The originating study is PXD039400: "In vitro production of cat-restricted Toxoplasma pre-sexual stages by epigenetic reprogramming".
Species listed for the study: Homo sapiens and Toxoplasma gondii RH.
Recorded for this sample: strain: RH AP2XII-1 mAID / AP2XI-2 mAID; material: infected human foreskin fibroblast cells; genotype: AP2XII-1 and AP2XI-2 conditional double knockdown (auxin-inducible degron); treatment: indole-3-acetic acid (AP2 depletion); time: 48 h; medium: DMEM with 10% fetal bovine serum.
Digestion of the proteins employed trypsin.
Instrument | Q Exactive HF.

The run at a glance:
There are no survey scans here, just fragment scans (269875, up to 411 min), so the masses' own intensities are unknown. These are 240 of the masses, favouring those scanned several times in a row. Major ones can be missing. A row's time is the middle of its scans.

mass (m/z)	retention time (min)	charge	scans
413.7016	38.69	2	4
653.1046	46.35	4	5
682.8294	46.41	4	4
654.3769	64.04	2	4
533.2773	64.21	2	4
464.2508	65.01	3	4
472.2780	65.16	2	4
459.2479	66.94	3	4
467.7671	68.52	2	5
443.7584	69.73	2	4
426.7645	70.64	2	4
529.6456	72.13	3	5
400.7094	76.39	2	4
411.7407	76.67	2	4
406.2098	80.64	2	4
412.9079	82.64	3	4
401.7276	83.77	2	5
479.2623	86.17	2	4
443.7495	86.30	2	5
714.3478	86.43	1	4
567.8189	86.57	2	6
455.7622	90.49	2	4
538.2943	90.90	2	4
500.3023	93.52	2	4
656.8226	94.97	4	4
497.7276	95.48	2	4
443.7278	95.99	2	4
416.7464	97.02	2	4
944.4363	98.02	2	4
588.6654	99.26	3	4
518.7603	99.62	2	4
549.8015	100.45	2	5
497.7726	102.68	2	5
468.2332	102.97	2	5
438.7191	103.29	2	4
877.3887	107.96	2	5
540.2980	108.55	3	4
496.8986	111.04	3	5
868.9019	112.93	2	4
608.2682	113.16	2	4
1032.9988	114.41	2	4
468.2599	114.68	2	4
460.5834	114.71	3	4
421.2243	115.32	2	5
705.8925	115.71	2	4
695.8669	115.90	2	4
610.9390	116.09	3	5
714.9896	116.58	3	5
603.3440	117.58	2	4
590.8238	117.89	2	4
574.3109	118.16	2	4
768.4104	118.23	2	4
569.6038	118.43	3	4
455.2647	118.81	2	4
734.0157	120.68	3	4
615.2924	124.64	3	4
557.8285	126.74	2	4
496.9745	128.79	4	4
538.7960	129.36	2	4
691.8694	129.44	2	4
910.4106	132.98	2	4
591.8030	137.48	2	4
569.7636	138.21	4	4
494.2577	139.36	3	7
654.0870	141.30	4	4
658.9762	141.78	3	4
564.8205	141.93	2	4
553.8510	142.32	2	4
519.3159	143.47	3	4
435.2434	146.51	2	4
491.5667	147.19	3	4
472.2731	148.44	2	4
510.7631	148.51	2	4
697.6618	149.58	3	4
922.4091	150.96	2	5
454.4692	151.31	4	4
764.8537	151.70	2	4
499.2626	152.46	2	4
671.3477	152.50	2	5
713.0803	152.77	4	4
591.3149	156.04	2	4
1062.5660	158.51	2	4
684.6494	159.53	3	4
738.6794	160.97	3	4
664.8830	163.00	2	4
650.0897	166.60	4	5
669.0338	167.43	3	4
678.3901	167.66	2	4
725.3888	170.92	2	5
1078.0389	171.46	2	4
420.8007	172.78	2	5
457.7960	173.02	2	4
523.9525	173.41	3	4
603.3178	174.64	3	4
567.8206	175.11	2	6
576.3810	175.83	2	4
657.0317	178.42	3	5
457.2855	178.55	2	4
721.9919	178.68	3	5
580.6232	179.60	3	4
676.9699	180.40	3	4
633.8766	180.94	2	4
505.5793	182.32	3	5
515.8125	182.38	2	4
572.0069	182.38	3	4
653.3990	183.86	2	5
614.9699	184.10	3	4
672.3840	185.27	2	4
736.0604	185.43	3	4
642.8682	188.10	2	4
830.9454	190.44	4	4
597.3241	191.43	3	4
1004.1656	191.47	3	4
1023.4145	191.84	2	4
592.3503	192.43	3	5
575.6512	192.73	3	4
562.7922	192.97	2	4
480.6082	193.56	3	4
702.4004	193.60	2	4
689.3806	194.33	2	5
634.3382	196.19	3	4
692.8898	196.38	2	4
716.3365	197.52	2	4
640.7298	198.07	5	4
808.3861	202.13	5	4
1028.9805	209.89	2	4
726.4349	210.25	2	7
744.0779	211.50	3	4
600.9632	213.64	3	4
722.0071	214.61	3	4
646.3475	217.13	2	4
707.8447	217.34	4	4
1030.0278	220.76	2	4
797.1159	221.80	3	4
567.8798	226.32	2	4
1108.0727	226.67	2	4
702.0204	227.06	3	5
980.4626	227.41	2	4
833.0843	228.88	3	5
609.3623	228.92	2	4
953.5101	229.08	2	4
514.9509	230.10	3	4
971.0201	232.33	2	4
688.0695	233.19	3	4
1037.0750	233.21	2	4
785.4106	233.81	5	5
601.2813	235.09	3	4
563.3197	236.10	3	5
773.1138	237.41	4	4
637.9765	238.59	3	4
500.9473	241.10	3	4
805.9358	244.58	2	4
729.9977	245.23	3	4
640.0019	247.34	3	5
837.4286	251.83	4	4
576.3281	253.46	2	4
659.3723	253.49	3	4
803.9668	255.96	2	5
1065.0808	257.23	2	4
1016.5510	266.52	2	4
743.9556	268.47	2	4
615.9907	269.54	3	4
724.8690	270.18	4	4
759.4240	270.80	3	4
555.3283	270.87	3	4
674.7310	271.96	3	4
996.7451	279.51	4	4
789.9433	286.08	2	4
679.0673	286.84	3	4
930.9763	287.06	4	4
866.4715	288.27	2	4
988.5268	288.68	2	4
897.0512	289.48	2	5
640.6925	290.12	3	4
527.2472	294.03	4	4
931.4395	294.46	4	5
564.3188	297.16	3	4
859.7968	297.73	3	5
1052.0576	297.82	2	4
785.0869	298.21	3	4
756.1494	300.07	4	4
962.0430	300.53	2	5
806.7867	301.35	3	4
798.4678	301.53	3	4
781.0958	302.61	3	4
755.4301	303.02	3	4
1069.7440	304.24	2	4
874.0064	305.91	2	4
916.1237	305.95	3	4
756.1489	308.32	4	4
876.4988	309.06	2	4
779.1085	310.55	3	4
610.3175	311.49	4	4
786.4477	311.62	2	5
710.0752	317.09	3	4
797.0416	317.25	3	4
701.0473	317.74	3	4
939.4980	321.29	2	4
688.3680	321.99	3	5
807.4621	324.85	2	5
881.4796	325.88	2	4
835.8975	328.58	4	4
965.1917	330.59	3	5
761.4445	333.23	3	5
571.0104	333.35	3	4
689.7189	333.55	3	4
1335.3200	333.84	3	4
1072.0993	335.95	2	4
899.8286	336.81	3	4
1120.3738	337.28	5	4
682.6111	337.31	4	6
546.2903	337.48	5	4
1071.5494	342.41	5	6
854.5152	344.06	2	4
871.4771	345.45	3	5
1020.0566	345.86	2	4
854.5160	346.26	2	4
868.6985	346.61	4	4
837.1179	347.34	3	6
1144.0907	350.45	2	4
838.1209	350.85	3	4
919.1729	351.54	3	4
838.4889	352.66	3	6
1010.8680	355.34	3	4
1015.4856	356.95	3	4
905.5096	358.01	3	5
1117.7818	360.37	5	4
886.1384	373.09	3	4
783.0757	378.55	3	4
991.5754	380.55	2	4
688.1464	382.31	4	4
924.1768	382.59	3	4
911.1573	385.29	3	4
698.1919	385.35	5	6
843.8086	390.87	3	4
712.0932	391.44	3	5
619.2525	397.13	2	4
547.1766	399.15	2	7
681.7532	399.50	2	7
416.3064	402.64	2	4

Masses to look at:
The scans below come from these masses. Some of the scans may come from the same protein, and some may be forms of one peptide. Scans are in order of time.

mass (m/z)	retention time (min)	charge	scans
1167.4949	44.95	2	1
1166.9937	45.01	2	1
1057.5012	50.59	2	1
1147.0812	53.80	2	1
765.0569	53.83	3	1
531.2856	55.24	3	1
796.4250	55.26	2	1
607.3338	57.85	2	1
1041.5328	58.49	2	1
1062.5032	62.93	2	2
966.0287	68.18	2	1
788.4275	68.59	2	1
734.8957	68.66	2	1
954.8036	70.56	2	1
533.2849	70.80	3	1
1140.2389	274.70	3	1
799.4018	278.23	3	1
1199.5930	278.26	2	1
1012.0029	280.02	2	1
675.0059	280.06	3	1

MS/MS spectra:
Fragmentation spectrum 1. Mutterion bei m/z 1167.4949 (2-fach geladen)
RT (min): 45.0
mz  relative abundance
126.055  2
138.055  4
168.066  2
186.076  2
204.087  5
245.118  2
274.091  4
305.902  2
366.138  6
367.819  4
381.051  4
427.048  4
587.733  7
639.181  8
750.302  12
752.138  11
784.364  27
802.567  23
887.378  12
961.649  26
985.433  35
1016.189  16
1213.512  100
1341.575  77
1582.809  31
Fragment annotation: 1213.512: y13; 1341.575: y14; 985.433: y10; 784.364: y8; 750.302: b7
Top hit: N(deam)GQGTYQNQQGGNSNSSGGFSSR picked at isotope +1 (0.55); alternatively something unlisted (0.45)
Protein: Uncharacterized protein (TGRH88_075250, A0A7J6K421, Toxoplasma gondii), if the peptide is right

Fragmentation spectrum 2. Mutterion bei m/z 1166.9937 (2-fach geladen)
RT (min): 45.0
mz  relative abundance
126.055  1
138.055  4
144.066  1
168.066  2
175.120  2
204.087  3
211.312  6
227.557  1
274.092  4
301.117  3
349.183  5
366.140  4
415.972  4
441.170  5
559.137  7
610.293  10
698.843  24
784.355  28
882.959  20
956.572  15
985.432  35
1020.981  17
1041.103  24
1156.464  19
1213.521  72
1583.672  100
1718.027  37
Fragment annotation: 1583.672: y16; 1213.521: y13; 985.432: y10; 784.355: y8; 610.293: y6; 441.170: b5-18; 349.183: y3; 301.117: b3; 175.120: y1
Top hit: N(deam)GQGTYQNQQGGNSNSSGGFSSR (0.85); alternatively something unlisted (0.15)
Protein: Uncharacterized protein (TGRH88_075250, A0A7J6K421, Toxoplasma gondii)

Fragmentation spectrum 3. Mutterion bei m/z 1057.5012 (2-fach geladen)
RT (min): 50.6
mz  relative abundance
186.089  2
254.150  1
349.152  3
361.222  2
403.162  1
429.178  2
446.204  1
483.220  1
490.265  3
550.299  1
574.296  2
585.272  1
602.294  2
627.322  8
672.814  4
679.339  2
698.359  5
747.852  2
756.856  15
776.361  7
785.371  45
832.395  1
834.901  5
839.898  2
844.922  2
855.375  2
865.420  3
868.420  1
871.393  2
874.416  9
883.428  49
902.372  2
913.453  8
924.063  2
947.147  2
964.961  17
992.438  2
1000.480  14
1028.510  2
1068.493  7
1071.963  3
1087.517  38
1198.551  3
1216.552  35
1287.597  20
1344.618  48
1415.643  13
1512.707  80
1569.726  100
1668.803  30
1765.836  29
Fragment annotation: 1569.726: y16; 1512.707: y15; 883.428: y18^2; 1344.618: y13; 785.371: y16^2; 1087.517: y10; 1216.552: y11; 1668.803: y17; 1765.836: y18; 1287.597: y12; 964.961: y19^2; 756.856: y15^2; 1000.480: y9; 1415.643: y14; 874.416: y18-18^2; 913.453: y8; 627.322: y5; 776.361: y16-18^2; 698.359: y6; 834.901: y17^2; 672.814: y13^2; 490.265: y4; 1198.551: y11-18; 349.152: b3; 186.089: b2; 747.852: y15-18^2; 361.222: y3; 602.294: b6; 574.296: a6; 429.178: b4-17; 254.150: int(PVG); 585.272: b6-17; 446.204: b4
Top hit: ANYPVGPAGAESSQSAHESVR (0.99)
Protein: Uncharacterized protein (TGRH88_075250, A0A7J6K421, Toxoplasma gondii)

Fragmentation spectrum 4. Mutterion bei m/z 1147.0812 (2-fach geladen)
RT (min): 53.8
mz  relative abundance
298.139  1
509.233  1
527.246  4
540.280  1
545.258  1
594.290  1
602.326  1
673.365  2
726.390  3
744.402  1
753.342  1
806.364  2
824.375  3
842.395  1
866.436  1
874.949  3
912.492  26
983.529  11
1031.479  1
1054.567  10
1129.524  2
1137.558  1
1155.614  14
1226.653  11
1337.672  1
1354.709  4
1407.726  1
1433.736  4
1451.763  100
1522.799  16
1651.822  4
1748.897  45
Fragment annotation: 1451.763: y16; 1748.897: y19; 912.492: y10; 1522.799: y17; 1155.614: y13; 1226.653: y14; 983.529: y11; 1054.567: y12; 1354.709: y15; 527.246: b5-18; 726.390: y16^2; 824.375: b8-18; 874.949: y19^2; 673.365: y7; 1337.672: y15-17; 545.258: b5; 842.395: b8; 540.280: int(PQATAA); 744.402: y8; 602.326: y6; 298.139: int(PEA); 594.290: int(PEAPQA); 753.342: b7-18; 866.436: y19-17^2
Top hit: ETVNTPEAPQATAAPAAATASPAR (0.99)
Protein: Uncharacterized protein (TGRH88_075250, A0A7J6K421, Toxoplasma gondii)

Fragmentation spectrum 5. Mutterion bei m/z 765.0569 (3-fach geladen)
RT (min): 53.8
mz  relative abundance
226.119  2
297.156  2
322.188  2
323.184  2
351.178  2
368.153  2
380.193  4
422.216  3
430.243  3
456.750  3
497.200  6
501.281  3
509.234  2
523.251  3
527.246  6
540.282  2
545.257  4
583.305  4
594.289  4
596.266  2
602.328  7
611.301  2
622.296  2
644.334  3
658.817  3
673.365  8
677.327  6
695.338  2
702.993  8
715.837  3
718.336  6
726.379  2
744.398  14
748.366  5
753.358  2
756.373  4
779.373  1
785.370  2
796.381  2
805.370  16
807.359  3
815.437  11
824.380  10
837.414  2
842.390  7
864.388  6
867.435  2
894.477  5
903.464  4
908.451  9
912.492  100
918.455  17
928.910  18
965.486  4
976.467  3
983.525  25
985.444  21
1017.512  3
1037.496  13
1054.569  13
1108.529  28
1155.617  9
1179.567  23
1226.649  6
The same neutral mass as scan 4, at another charge and at about the same time. The peaks in common include that scan's y7, y8, y10, y11, y12, y13, y14 and y16^2.
Fragment annotation: 912.492: y10; 983.525: y11; 744.398: y8; 1054.569: y12; 815.437: y9; 824.380: b8-18; 1155.617: y13; 673.365: y7; 602.328: y6; 842.390: b8; 1226.649: y14; 527.246: b5-18; 894.477: y10-18; 594.289: int(PEAPQA); 545.257: b5; 456.750: y10^2; 501.281: y5; 523.251: int(PEAPQ); 430.243: y4; 297.156: int(APQ); 540.282: int(PQATAA); 726.379: y16^2; 226.119: int(PQ)
Top hit: ETVNTPEAPQATAAPAAATASPAR (0.99)
Protein: Uncharacterized protein (TGRH88_075250, A0A7J6K421, Toxoplasma gondii)
Apparently also in the isolation window: VGGHAAEYGAEALER (2+), giving 351.178: b4; 422.216: b5; 622.296: b7; 908.451: y8; 1037.496: y9; 1108.529: y10; 1179.567: y11

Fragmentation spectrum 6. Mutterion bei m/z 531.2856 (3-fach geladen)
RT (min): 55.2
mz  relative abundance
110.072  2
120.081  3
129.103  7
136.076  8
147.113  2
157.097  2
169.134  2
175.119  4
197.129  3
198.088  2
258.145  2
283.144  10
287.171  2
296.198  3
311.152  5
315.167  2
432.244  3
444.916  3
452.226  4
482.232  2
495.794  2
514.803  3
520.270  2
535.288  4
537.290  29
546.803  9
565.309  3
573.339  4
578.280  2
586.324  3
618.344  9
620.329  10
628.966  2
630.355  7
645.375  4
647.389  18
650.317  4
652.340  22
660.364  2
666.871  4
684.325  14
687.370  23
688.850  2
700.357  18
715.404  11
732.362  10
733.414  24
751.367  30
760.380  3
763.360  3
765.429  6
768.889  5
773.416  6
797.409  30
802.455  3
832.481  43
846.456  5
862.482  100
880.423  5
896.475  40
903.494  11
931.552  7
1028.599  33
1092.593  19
Fragment annotation: 832.481: y7-64; 896.475: y7; 1028.599: y9-64; 797.409: y6; 537.290: y4; 733.414: y6-64; 1092.593: y9; 700.357: b14-18^2; 684.325: y5; 620.329: y5-64; 546.803: y9^2; 931.552: y8-64; 175.119: y1; 296.198: int(PVV); 514.803: y9-64^2; 287.171: a4; 315.167: b4; 482.232: b6-18; 198.088: b3-18; 110.072: Imm-H
Top hit: ASGVANPVVIM(ox)PQHR (0.99)
Protein: Uncharacterized protein (TGRH88_075250, A0A7J6K421, Toxoplasma gondii)

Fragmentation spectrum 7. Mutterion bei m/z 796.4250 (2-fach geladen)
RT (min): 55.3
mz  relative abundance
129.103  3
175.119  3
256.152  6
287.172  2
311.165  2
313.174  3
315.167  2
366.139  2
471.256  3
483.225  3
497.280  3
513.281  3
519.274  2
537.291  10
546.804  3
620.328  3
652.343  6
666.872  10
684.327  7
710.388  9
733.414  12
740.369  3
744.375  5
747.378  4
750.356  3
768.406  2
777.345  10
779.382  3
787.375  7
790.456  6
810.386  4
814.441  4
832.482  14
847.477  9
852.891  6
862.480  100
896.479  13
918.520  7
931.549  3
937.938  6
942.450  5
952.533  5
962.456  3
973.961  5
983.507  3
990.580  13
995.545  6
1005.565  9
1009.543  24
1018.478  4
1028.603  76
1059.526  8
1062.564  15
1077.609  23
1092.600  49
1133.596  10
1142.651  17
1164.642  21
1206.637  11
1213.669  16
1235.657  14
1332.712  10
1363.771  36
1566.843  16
Same neutral mass as scan 6, at another charge and at about the same time. The peaks in common include that scan's b4, y1, y4, y5, y7, y9 and y9^2.
Fragment annotation: 1028.603: y9-64; 1092.600: y9; 1142.651: y10-64; 832.482: y7-64; 896.479: y7; 733.414: y6-64; 1206.637: y10; 537.291: y4; 684.327: y5; 995.545: y8; 546.804: y9^2; 175.119: y1; 620.328: y5-64; 483.225: b6-17; 931.549: y8-64; 315.167: b4; 287.172: a4
Top hit: ASGVANPVVIM(ox)PQHR (0.99)
Protein: Uncharacterized protein (TGRH88_075250, A0A7J6K421, Toxoplasma gondii)

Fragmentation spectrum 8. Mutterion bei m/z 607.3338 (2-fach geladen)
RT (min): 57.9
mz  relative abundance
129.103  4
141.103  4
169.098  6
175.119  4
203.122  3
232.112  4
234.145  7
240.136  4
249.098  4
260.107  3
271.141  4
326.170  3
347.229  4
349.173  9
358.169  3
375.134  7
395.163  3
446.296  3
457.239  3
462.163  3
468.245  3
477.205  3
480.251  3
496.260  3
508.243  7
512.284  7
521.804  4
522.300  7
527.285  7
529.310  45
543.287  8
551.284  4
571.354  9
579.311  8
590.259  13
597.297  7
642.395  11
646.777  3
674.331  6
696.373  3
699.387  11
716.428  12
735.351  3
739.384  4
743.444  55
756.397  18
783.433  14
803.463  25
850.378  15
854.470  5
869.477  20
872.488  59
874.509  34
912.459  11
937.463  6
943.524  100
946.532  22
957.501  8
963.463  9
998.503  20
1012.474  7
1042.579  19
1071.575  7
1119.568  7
Fragment annotation: 943.524: y9; 872.488: y8; 743.444: y7; 529.310: y5; 642.395: y6; 512.284: y5-17; 1071.575: y10; 527.285: y10-18^2; 854.470: y8-18; 175.119: y1; 271.141: b3
Top hit: AAQAETLPLSGR (0.99)
Protein: Uncharacterized protein (TGRH88_075250, A0A7J6K421, Toxoplasma gondii)

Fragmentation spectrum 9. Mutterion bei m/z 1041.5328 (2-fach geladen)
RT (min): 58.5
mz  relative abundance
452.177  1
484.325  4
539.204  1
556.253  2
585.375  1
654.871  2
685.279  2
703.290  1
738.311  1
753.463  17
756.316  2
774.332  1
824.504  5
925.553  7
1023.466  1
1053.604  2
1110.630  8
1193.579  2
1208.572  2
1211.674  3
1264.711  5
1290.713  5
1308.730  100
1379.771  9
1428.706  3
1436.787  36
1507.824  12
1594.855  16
Fragment annotation: 1308.730: y13; 1436.787: y15; 753.463: y7; 1594.855: y17; 1507.824: y16; 1379.771: y14; 1110.630: y11; 925.553: y9; 1290.713: y13-18; 824.504: y8; 484.325: y4; 1211.674: y12; 1053.604: y10; 654.871: y13^2; 756.316: b9-18; 685.279: b8-18; 703.290: b8; 585.375: y5; 774.332: b9
Top hit: EAESASAGAPTGQTAPATPVLR (0.99)
Protein: Uncharacterized protein (TGRH88_075250, A0A7J6K421, Toxoplasma gondii)

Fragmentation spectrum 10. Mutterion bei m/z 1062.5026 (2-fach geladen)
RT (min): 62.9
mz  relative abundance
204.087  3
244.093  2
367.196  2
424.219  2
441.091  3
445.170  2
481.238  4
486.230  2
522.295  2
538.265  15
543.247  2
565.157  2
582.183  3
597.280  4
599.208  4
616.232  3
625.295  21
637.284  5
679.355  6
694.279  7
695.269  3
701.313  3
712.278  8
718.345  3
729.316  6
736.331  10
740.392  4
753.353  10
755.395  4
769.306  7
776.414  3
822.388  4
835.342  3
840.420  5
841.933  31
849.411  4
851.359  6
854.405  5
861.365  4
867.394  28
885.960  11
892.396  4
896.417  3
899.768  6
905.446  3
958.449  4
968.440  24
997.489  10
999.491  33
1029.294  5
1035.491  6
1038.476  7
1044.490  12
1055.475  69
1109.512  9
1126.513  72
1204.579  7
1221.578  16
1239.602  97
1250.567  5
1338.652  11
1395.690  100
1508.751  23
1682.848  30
Fragment annotation: 1395.690: y15; 1239.602: y13; 1126.513: y12; 1055.475: y11; 867.394: y9; 968.440: y10; 625.295: y7; 1221.578: y13-18; 538.265: y6; 1338.652: y14; 736.331: y8-17; 753.353: y8; 769.306: b8-17; 729.316: b7; 840.420: y18^2; 481.238: y5; 599.208: b6-17; 616.232: b6; 424.219: y4; 244.093: b2; 445.170: b4; 367.196: y3
Top hit: NENSGNLGVLASTNQSGGGYGK (0.99)
Protein: Uncharacterized protein (TGRH88_075250, A0A7J6K421, Toxoplasma gondii)

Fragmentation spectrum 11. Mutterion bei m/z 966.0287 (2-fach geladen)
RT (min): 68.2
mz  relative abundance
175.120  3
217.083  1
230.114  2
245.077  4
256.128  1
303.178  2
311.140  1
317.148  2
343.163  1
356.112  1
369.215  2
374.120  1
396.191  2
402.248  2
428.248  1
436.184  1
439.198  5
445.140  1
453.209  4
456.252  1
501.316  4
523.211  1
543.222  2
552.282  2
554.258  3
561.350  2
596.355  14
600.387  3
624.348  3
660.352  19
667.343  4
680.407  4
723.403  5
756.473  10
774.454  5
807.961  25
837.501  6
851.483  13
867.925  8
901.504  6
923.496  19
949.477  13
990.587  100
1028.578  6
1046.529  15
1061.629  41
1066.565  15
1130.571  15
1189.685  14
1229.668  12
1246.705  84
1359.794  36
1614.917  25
Fragment annotation: 990.587: y10; 1246.705: y13; 1061.629: y11; 1359.794: y14; 807.961: y17^2; 1614.917: y17; 1189.685: y12; 851.483: y18^2; 1229.668: y13-17; 756.473: y8; 680.407: y14^2; 501.316: y5; 667.343: b7-18; 175.120: y1; 600.387: y6; 554.258: b6-18; 303.178: y3; 230.114: b2; 396.191: b4-18; 402.248: y4; 369.215: int(PSAL); 317.148: b3; 343.163: int(SPSA)
Top hit: TQSPSALGQAPHGVVVVGAR (0.99)
Protein: Uncharacterized protein (TGRH88_075250, A0A7J6K421, Toxoplasma gondii)

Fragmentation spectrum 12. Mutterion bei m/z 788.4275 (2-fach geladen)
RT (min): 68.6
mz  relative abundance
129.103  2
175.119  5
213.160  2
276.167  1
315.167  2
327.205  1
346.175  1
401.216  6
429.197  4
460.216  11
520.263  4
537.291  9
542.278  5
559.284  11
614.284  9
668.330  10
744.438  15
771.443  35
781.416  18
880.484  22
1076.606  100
Against scan 6, this peptide measures about 15.99 Da lighter. The peaks in common include that scan's b4, y1 and y4. Shifted by that mass: that scan's y5 to 668.330, y6 to 781.416, y7 to 880.484, y9 to 1076.606.
Fragment annotation: 1076.606: y9; 880.484: y7; 781.416: y6; 668.330: y5; 537.291: y4; 175.119: y1; 520.263: y4-17; 213.160: int(VI); 315.167: b4
Top hit: ASGVANPVVIMPQHR (0.99)
Protein: Uncharacterized protein (TGRH88_075250, A0A7J6K421, Toxoplasma gondii)

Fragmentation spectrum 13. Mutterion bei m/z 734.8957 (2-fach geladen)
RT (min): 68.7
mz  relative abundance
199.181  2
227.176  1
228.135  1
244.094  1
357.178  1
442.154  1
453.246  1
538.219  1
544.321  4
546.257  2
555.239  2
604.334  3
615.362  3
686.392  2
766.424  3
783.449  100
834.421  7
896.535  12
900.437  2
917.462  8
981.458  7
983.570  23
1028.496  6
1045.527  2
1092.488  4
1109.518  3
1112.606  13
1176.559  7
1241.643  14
Fragment annotation: 783.449: y9; 983.570: y11; 1241.643: y13; 1112.606: y12; 896.535: y10; 544.321: y6; 615.362: y7; 766.424: y9-17; 686.392: y8; 555.239: b5-18; 228.135: b2; 453.246: int(PAAGGV); 357.178: b3; 244.094: int(NE)
Top hit: LNEESLPAAGGVVGR (0.99)
Protein: Uncharacterized protein (TGRH88_075250, A0A7J6K421, Toxoplasma gondii)
Apparently also in the isolation window: LLMQM(ox)TESELQK (2+), giving 227.176: b2; 604.334: y5; 834.421: y7; 981.458: y8; 1109.518: y9

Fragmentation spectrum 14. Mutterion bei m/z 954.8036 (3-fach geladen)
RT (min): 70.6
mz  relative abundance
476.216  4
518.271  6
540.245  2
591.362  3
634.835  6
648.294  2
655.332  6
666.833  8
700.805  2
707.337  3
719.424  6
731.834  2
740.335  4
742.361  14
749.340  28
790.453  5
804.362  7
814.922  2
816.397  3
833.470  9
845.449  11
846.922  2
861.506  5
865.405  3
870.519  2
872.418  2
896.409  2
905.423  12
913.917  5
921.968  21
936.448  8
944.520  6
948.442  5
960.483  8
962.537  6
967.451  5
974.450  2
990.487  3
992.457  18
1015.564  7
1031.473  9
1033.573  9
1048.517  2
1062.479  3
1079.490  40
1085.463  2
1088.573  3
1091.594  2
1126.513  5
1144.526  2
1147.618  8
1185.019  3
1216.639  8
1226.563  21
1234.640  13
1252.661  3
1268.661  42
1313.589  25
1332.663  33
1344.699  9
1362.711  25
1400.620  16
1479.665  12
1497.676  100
Fragment annotation: 1497.676: y13; 1079.490: y9; 749.340: y13^2; 1362.711: b15; 1313.589: y11; 1226.563: y10; 992.457: y8; 1400.620: y12; 742.361: y6; 1234.640: b14; 905.423: y7; 1479.665: y13-18; 1344.699: b15-18; 1033.573: b11; 1147.618: b13; 1216.639: b14-18; 1015.564: b11-18; 804.362: y14-18^2; 944.520: b10-18; 655.332: y5; 518.271: y4; 719.424: b7; 962.537: b10; 861.506: b9; 1126.513: y22-17^2; 790.453: b8; 913.917: y17^2; 740.335: y13-18^2; 1062.479: y9-17; 591.362: b6; 648.294: y11-18^2; 700.805: y12^2; 974.450: y8-18; 540.245: y9^2
Top hit: LLGLGHQAATAGGSQPSSFSSYSHSQQR picked at isotope +3 (0.99)
Protein: Uncharacterized protein (TGRH88_075250, A0A7J6K421, Toxoplasma gondii)

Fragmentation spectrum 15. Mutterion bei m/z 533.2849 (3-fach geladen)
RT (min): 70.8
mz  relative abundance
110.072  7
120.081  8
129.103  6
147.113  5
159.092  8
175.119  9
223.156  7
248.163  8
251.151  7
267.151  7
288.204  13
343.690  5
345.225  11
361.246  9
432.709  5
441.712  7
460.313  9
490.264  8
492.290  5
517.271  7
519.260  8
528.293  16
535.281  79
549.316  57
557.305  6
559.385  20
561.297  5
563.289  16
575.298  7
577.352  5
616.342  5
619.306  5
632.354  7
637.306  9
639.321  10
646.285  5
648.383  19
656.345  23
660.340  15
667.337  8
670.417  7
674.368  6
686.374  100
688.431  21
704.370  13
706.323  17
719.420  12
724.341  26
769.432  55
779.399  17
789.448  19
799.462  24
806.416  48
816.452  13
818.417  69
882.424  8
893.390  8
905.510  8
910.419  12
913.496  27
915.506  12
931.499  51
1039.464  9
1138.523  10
Fragment annotation: 724.341: b7; 688.431: y6; 559.385: y5; 706.323: b7-18; 910.419: b8; 1138.523: b10; 1039.464: b9; 637.306: b6; 361.246: y3; 460.313: y4; 667.337: b12-17^2; 893.390: b8-17; 159.092: Imm-W; 882.424: a8; 248.163: y2; 670.417: y6-18; 110.072: Imm-H; 129.103: y1-18; 619.306: b11^2; 147.113: y1
Top hit: KGHEQGSWEVVLTK (0.99)
Protein: Uncharacterized protein (TGRH88_075250, A0A7J6K421, Toxoplasma gondii)

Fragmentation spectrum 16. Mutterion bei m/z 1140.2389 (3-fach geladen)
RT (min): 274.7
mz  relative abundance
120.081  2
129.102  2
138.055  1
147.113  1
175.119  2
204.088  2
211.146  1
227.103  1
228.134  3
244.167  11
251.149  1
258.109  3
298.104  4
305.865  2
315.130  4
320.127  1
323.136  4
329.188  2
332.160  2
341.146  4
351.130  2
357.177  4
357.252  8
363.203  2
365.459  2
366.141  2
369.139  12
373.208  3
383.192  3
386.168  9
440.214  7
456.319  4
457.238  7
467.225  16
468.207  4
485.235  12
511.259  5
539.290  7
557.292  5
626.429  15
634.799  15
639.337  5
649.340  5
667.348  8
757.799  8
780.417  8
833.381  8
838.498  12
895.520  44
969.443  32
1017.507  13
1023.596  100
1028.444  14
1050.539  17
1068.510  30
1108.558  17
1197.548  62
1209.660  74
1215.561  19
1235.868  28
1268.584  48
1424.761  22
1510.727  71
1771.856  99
Fragment annotation: 1023.596: y11; 1209.660: y12; 895.520: y9; 1424.761: y14; 467.225: b5-18; 626.429: y6; 838.498: y8; 485.235: b5; 369.139: b4-17; 244.167: y2; 386.168: b4; 357.252: y3; 457.238: a5; 315.130: b3; 468.207: b5-17; 456.319: y4; 357.177: int(GEAV); 341.146: int(AGPD); 298.104: b3-17; 383.192: int(PGVE); 258.109: int(GEA); 129.102: y1-18; 147.113: y1
Top hit: QGEAVPGVERDWEVEALESQWGAGPDGLVLPK (0.90)
Protein: Uncharacterized protein (TGRH88_075250, A0A7J6K421, Toxoplasma gondii)

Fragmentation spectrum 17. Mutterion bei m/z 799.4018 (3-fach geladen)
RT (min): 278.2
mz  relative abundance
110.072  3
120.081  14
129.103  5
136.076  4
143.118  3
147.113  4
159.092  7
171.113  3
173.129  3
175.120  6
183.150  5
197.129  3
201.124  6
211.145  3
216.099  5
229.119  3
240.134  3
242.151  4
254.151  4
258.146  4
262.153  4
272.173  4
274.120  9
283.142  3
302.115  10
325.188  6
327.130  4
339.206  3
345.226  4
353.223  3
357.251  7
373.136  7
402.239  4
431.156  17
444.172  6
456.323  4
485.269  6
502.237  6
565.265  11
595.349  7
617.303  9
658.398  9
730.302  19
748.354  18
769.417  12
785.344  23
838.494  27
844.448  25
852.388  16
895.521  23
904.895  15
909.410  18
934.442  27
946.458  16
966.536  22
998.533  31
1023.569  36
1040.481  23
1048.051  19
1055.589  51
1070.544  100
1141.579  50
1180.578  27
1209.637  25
Against scan 16, the neutral mass is about 1022.51 Da lighter. Recurring here: scan 16's y1, y3, y4, y8 and y9.
Fragment annotation: 1023.569: y11; 838.494: y8; 895.521: y9; 730.302: b6; 1048.051: y20^2; 431.156: b3; 302.115: b2; 274.120: a2; 595.349: int(PDGLVL); 159.092: Imm-W; 357.251: y3; 129.103: y1-18; 147.113: y1; 327.130: int(GPDG); 456.323: y4; 283.142: int(GAGP)
Top hit: DWEVEALESQWGAGPDGLVLPK (0.90)
Protein: Uncharacterized protein (TGRH88_075250, A0A7J6K421, Toxoplasma gondii)

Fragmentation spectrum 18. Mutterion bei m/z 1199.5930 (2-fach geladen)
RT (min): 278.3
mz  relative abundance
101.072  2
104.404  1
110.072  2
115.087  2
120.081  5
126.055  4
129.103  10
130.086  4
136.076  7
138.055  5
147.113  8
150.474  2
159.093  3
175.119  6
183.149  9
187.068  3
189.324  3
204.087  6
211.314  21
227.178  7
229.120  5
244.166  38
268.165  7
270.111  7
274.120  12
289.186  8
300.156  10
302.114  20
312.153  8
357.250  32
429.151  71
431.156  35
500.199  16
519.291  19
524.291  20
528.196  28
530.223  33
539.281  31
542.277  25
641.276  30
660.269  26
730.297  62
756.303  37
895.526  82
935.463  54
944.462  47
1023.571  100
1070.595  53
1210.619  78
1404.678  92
Fragment annotation: 1023.571: y11; 895.526: y9; 730.297: b6; 244.166: y2; 431.156: b3; 530.223: b4; 357.250: y3; 302.114: b2; 274.120: a2; 300.156: int(VEA); 129.103: y1-18; 147.113: y1; 270.111: int(GPD); 130.086: y1-17; 159.093: Imm-W; 101.072: Imm-Q
Top hit: DWEVEALESQWGAGPDGLVLPK picked at isotope +2 (0.70); alternatively DWEVEALESQ(deam)WGAGPDGLVLPK picked at isotope +1 (0.20)
A deamidated peptide is hard to tell from a heavier isotope of the unmodified one.
Protein: Uncharacterized protein (TGRH88_075250, A0A7J6K421, Toxoplasma gondii)

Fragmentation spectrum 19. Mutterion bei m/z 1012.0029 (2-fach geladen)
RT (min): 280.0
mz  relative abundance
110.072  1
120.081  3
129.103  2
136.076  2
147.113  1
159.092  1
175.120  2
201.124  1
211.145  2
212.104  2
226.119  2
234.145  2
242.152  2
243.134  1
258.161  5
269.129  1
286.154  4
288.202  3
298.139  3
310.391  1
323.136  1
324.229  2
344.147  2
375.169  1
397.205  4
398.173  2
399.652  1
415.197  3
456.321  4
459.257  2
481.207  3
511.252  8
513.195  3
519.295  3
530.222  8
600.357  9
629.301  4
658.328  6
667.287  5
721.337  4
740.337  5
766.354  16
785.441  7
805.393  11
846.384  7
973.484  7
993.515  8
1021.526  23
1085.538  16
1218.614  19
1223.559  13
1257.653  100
Fragment annotation: 1257.653: y10; 1218.614: b10; 766.354: b6; 805.393: y6; 530.222: b4; 511.252: y4; 658.328: y5; 258.161: a2; 397.205: y3; 629.301: b5; 286.154: b2; 415.197: b3; 120.081: Imm-F; 481.207: int(EDVH); 136.076: Imm-Y; 234.145: y2; 344.147: int(VED); 324.229: int(PLL); 129.103: y1-18; 211.145: int(PL); 110.072: Imm-H; 147.113: y1; 159.092: Imm-W; 243.134: int(LE)
Top hit: WVEDVHPLLEFFNYSK (0.99)
Protein: Uncharacterized protein (TGRH88_075250, A0A7J6K421, Toxoplasma gondii)

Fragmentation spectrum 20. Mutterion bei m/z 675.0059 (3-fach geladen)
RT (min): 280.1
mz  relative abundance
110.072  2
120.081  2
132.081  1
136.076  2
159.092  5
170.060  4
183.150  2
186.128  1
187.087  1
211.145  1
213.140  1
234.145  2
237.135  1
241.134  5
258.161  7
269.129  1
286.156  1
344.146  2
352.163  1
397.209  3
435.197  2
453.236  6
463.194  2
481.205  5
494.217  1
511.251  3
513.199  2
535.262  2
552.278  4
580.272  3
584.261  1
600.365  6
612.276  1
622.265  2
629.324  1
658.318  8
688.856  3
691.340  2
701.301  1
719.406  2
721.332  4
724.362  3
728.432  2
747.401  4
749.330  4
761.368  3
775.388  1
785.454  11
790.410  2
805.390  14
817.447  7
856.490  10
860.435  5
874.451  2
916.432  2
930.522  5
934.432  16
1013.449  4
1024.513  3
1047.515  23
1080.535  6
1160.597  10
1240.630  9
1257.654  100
Same neutral mass as scan 19, in a different charge state and at about the same time. Recurring here: scan 19's b2, y2, y3, y4, y5, y6 and y10.
Fragment annotation: 1257.654: y10; 1047.515: y8; 934.432: y7; 805.390: y6; 1160.597: y9; 1240.630: y10-17; 658.318: y5; 258.161: a2; 481.205: int(EDVH); 159.092: Imm-W; 747.401: y12^2; 397.209: y3; 511.251: y4; 688.856: y11-18^2; 110.072: Imm-H; 234.145: y2; 344.146: int(VED); 183.150: int(PL-28); 136.076: Imm-Y; 120.081: Imm-F; 237.135: int(VH); 352.163: int(DVH); 211.145: int(PL); 286.156: b2
Top hit: WVEDVHPLLEFFNYSK (0.99)
Protein: Uncharacterized protein (TGRH88_075250, A0A7J6K421, Toxoplasma gondii)

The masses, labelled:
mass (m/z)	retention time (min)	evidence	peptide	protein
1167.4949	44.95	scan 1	N(deam)GQGTYQNQQGGNSNSSGGFSSR picked at isotope +1 (uncertain)	Uncharacterized protein (A0A7J6K421), if the peptide is right
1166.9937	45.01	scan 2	N(deam)GQGTYQNQQGGNSNSSGGFSSR	Uncharacterized protein (A0A7J6K421)
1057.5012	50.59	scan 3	ANYPVGPAGAESSQSAHESVR	Uncharacterized protein (A0A7J6K421)
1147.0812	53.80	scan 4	ETVNTPEAPQATAAPAAATASPAR	Uncharacterized protein (A0A7J6K421)
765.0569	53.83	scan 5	ETVNTPEAPQATAAPAAATASPAR	Uncharacterized protein (A0A7J6K421)
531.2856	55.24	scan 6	ASGVANPVVIM(ox)PQHR	Uncharacterized protein (A0A7J6K421)
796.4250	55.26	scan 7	ASGVANPVVIM(ox)PQHR	Uncharacterized protein (A0A7J6K421)
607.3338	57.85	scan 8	AAQAETLPLSGR	Uncharacterized protein (A0A7J6K421)
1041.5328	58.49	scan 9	EAESASAGAPTGQTAPATPVLR	Uncharacterized protein (A0A7J6K421)
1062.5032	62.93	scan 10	NENSGNLGVLASTNQSGGGYGK	Uncharacterized protein (A0A7J6K421)
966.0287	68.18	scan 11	TQSPSALGQAPHGVVVVGAR	Uncharacterized protein (A0A7J6K421)
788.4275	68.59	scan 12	ASGVANPVVIMPQHR	Uncharacterized protein (A0A7J6K421)
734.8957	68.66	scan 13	LNEESLPAAGGVVGR	Uncharacterized protein (A0A7J6K421)
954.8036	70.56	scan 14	LLGLGHQAATAGGSQPSSFSSYSHSQQR picked at isotope +3	Uncharacterized protein (A0A7J6K421)
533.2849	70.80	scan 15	KGHEQGSWEVVLTK	Uncharacterized protein (A0A7J6K421)
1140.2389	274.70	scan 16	QGEAVPGVERDWEVEALESQWGAGPDGLVLPK	Uncharacterized protein (A0A7J6K421)
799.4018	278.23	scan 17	DWEVEALESQWGAGPDGLVLPK	Uncharacterized protein (A0A7J6K421)
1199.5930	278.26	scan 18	DWEVEALESQWGAGPDGLVLPK picked at isotope +2 (uncertain)	Uncharacterized protein (A0A7J6K421)
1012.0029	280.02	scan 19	WVEDVHPLLEFFNYSK	Uncharacterized protein (A0A7J6K421)
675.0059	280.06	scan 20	WVEDVHPLLEFFNYSK	Uncharacterized protein (A0A7J6K421)

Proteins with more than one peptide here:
- Scans 2, 3, 4, 5, 6, 7, 8, 9, 10, 11, 12, 13, 14, 15, 16, 17, 18, 19 and 20: 14 peptides of Uncharacterized protein (TGRH88_075250, A0A7J6K421, Toxoplasma gondii). These scans cover residues 214-229, 258-271, 280-291, 368-399, 428-451, 535-556, 608-622, 636-655, 852-866, 901-921, 1203-1230 and 1515-1559 of its 1642 residues. Scan 1 may belong here too.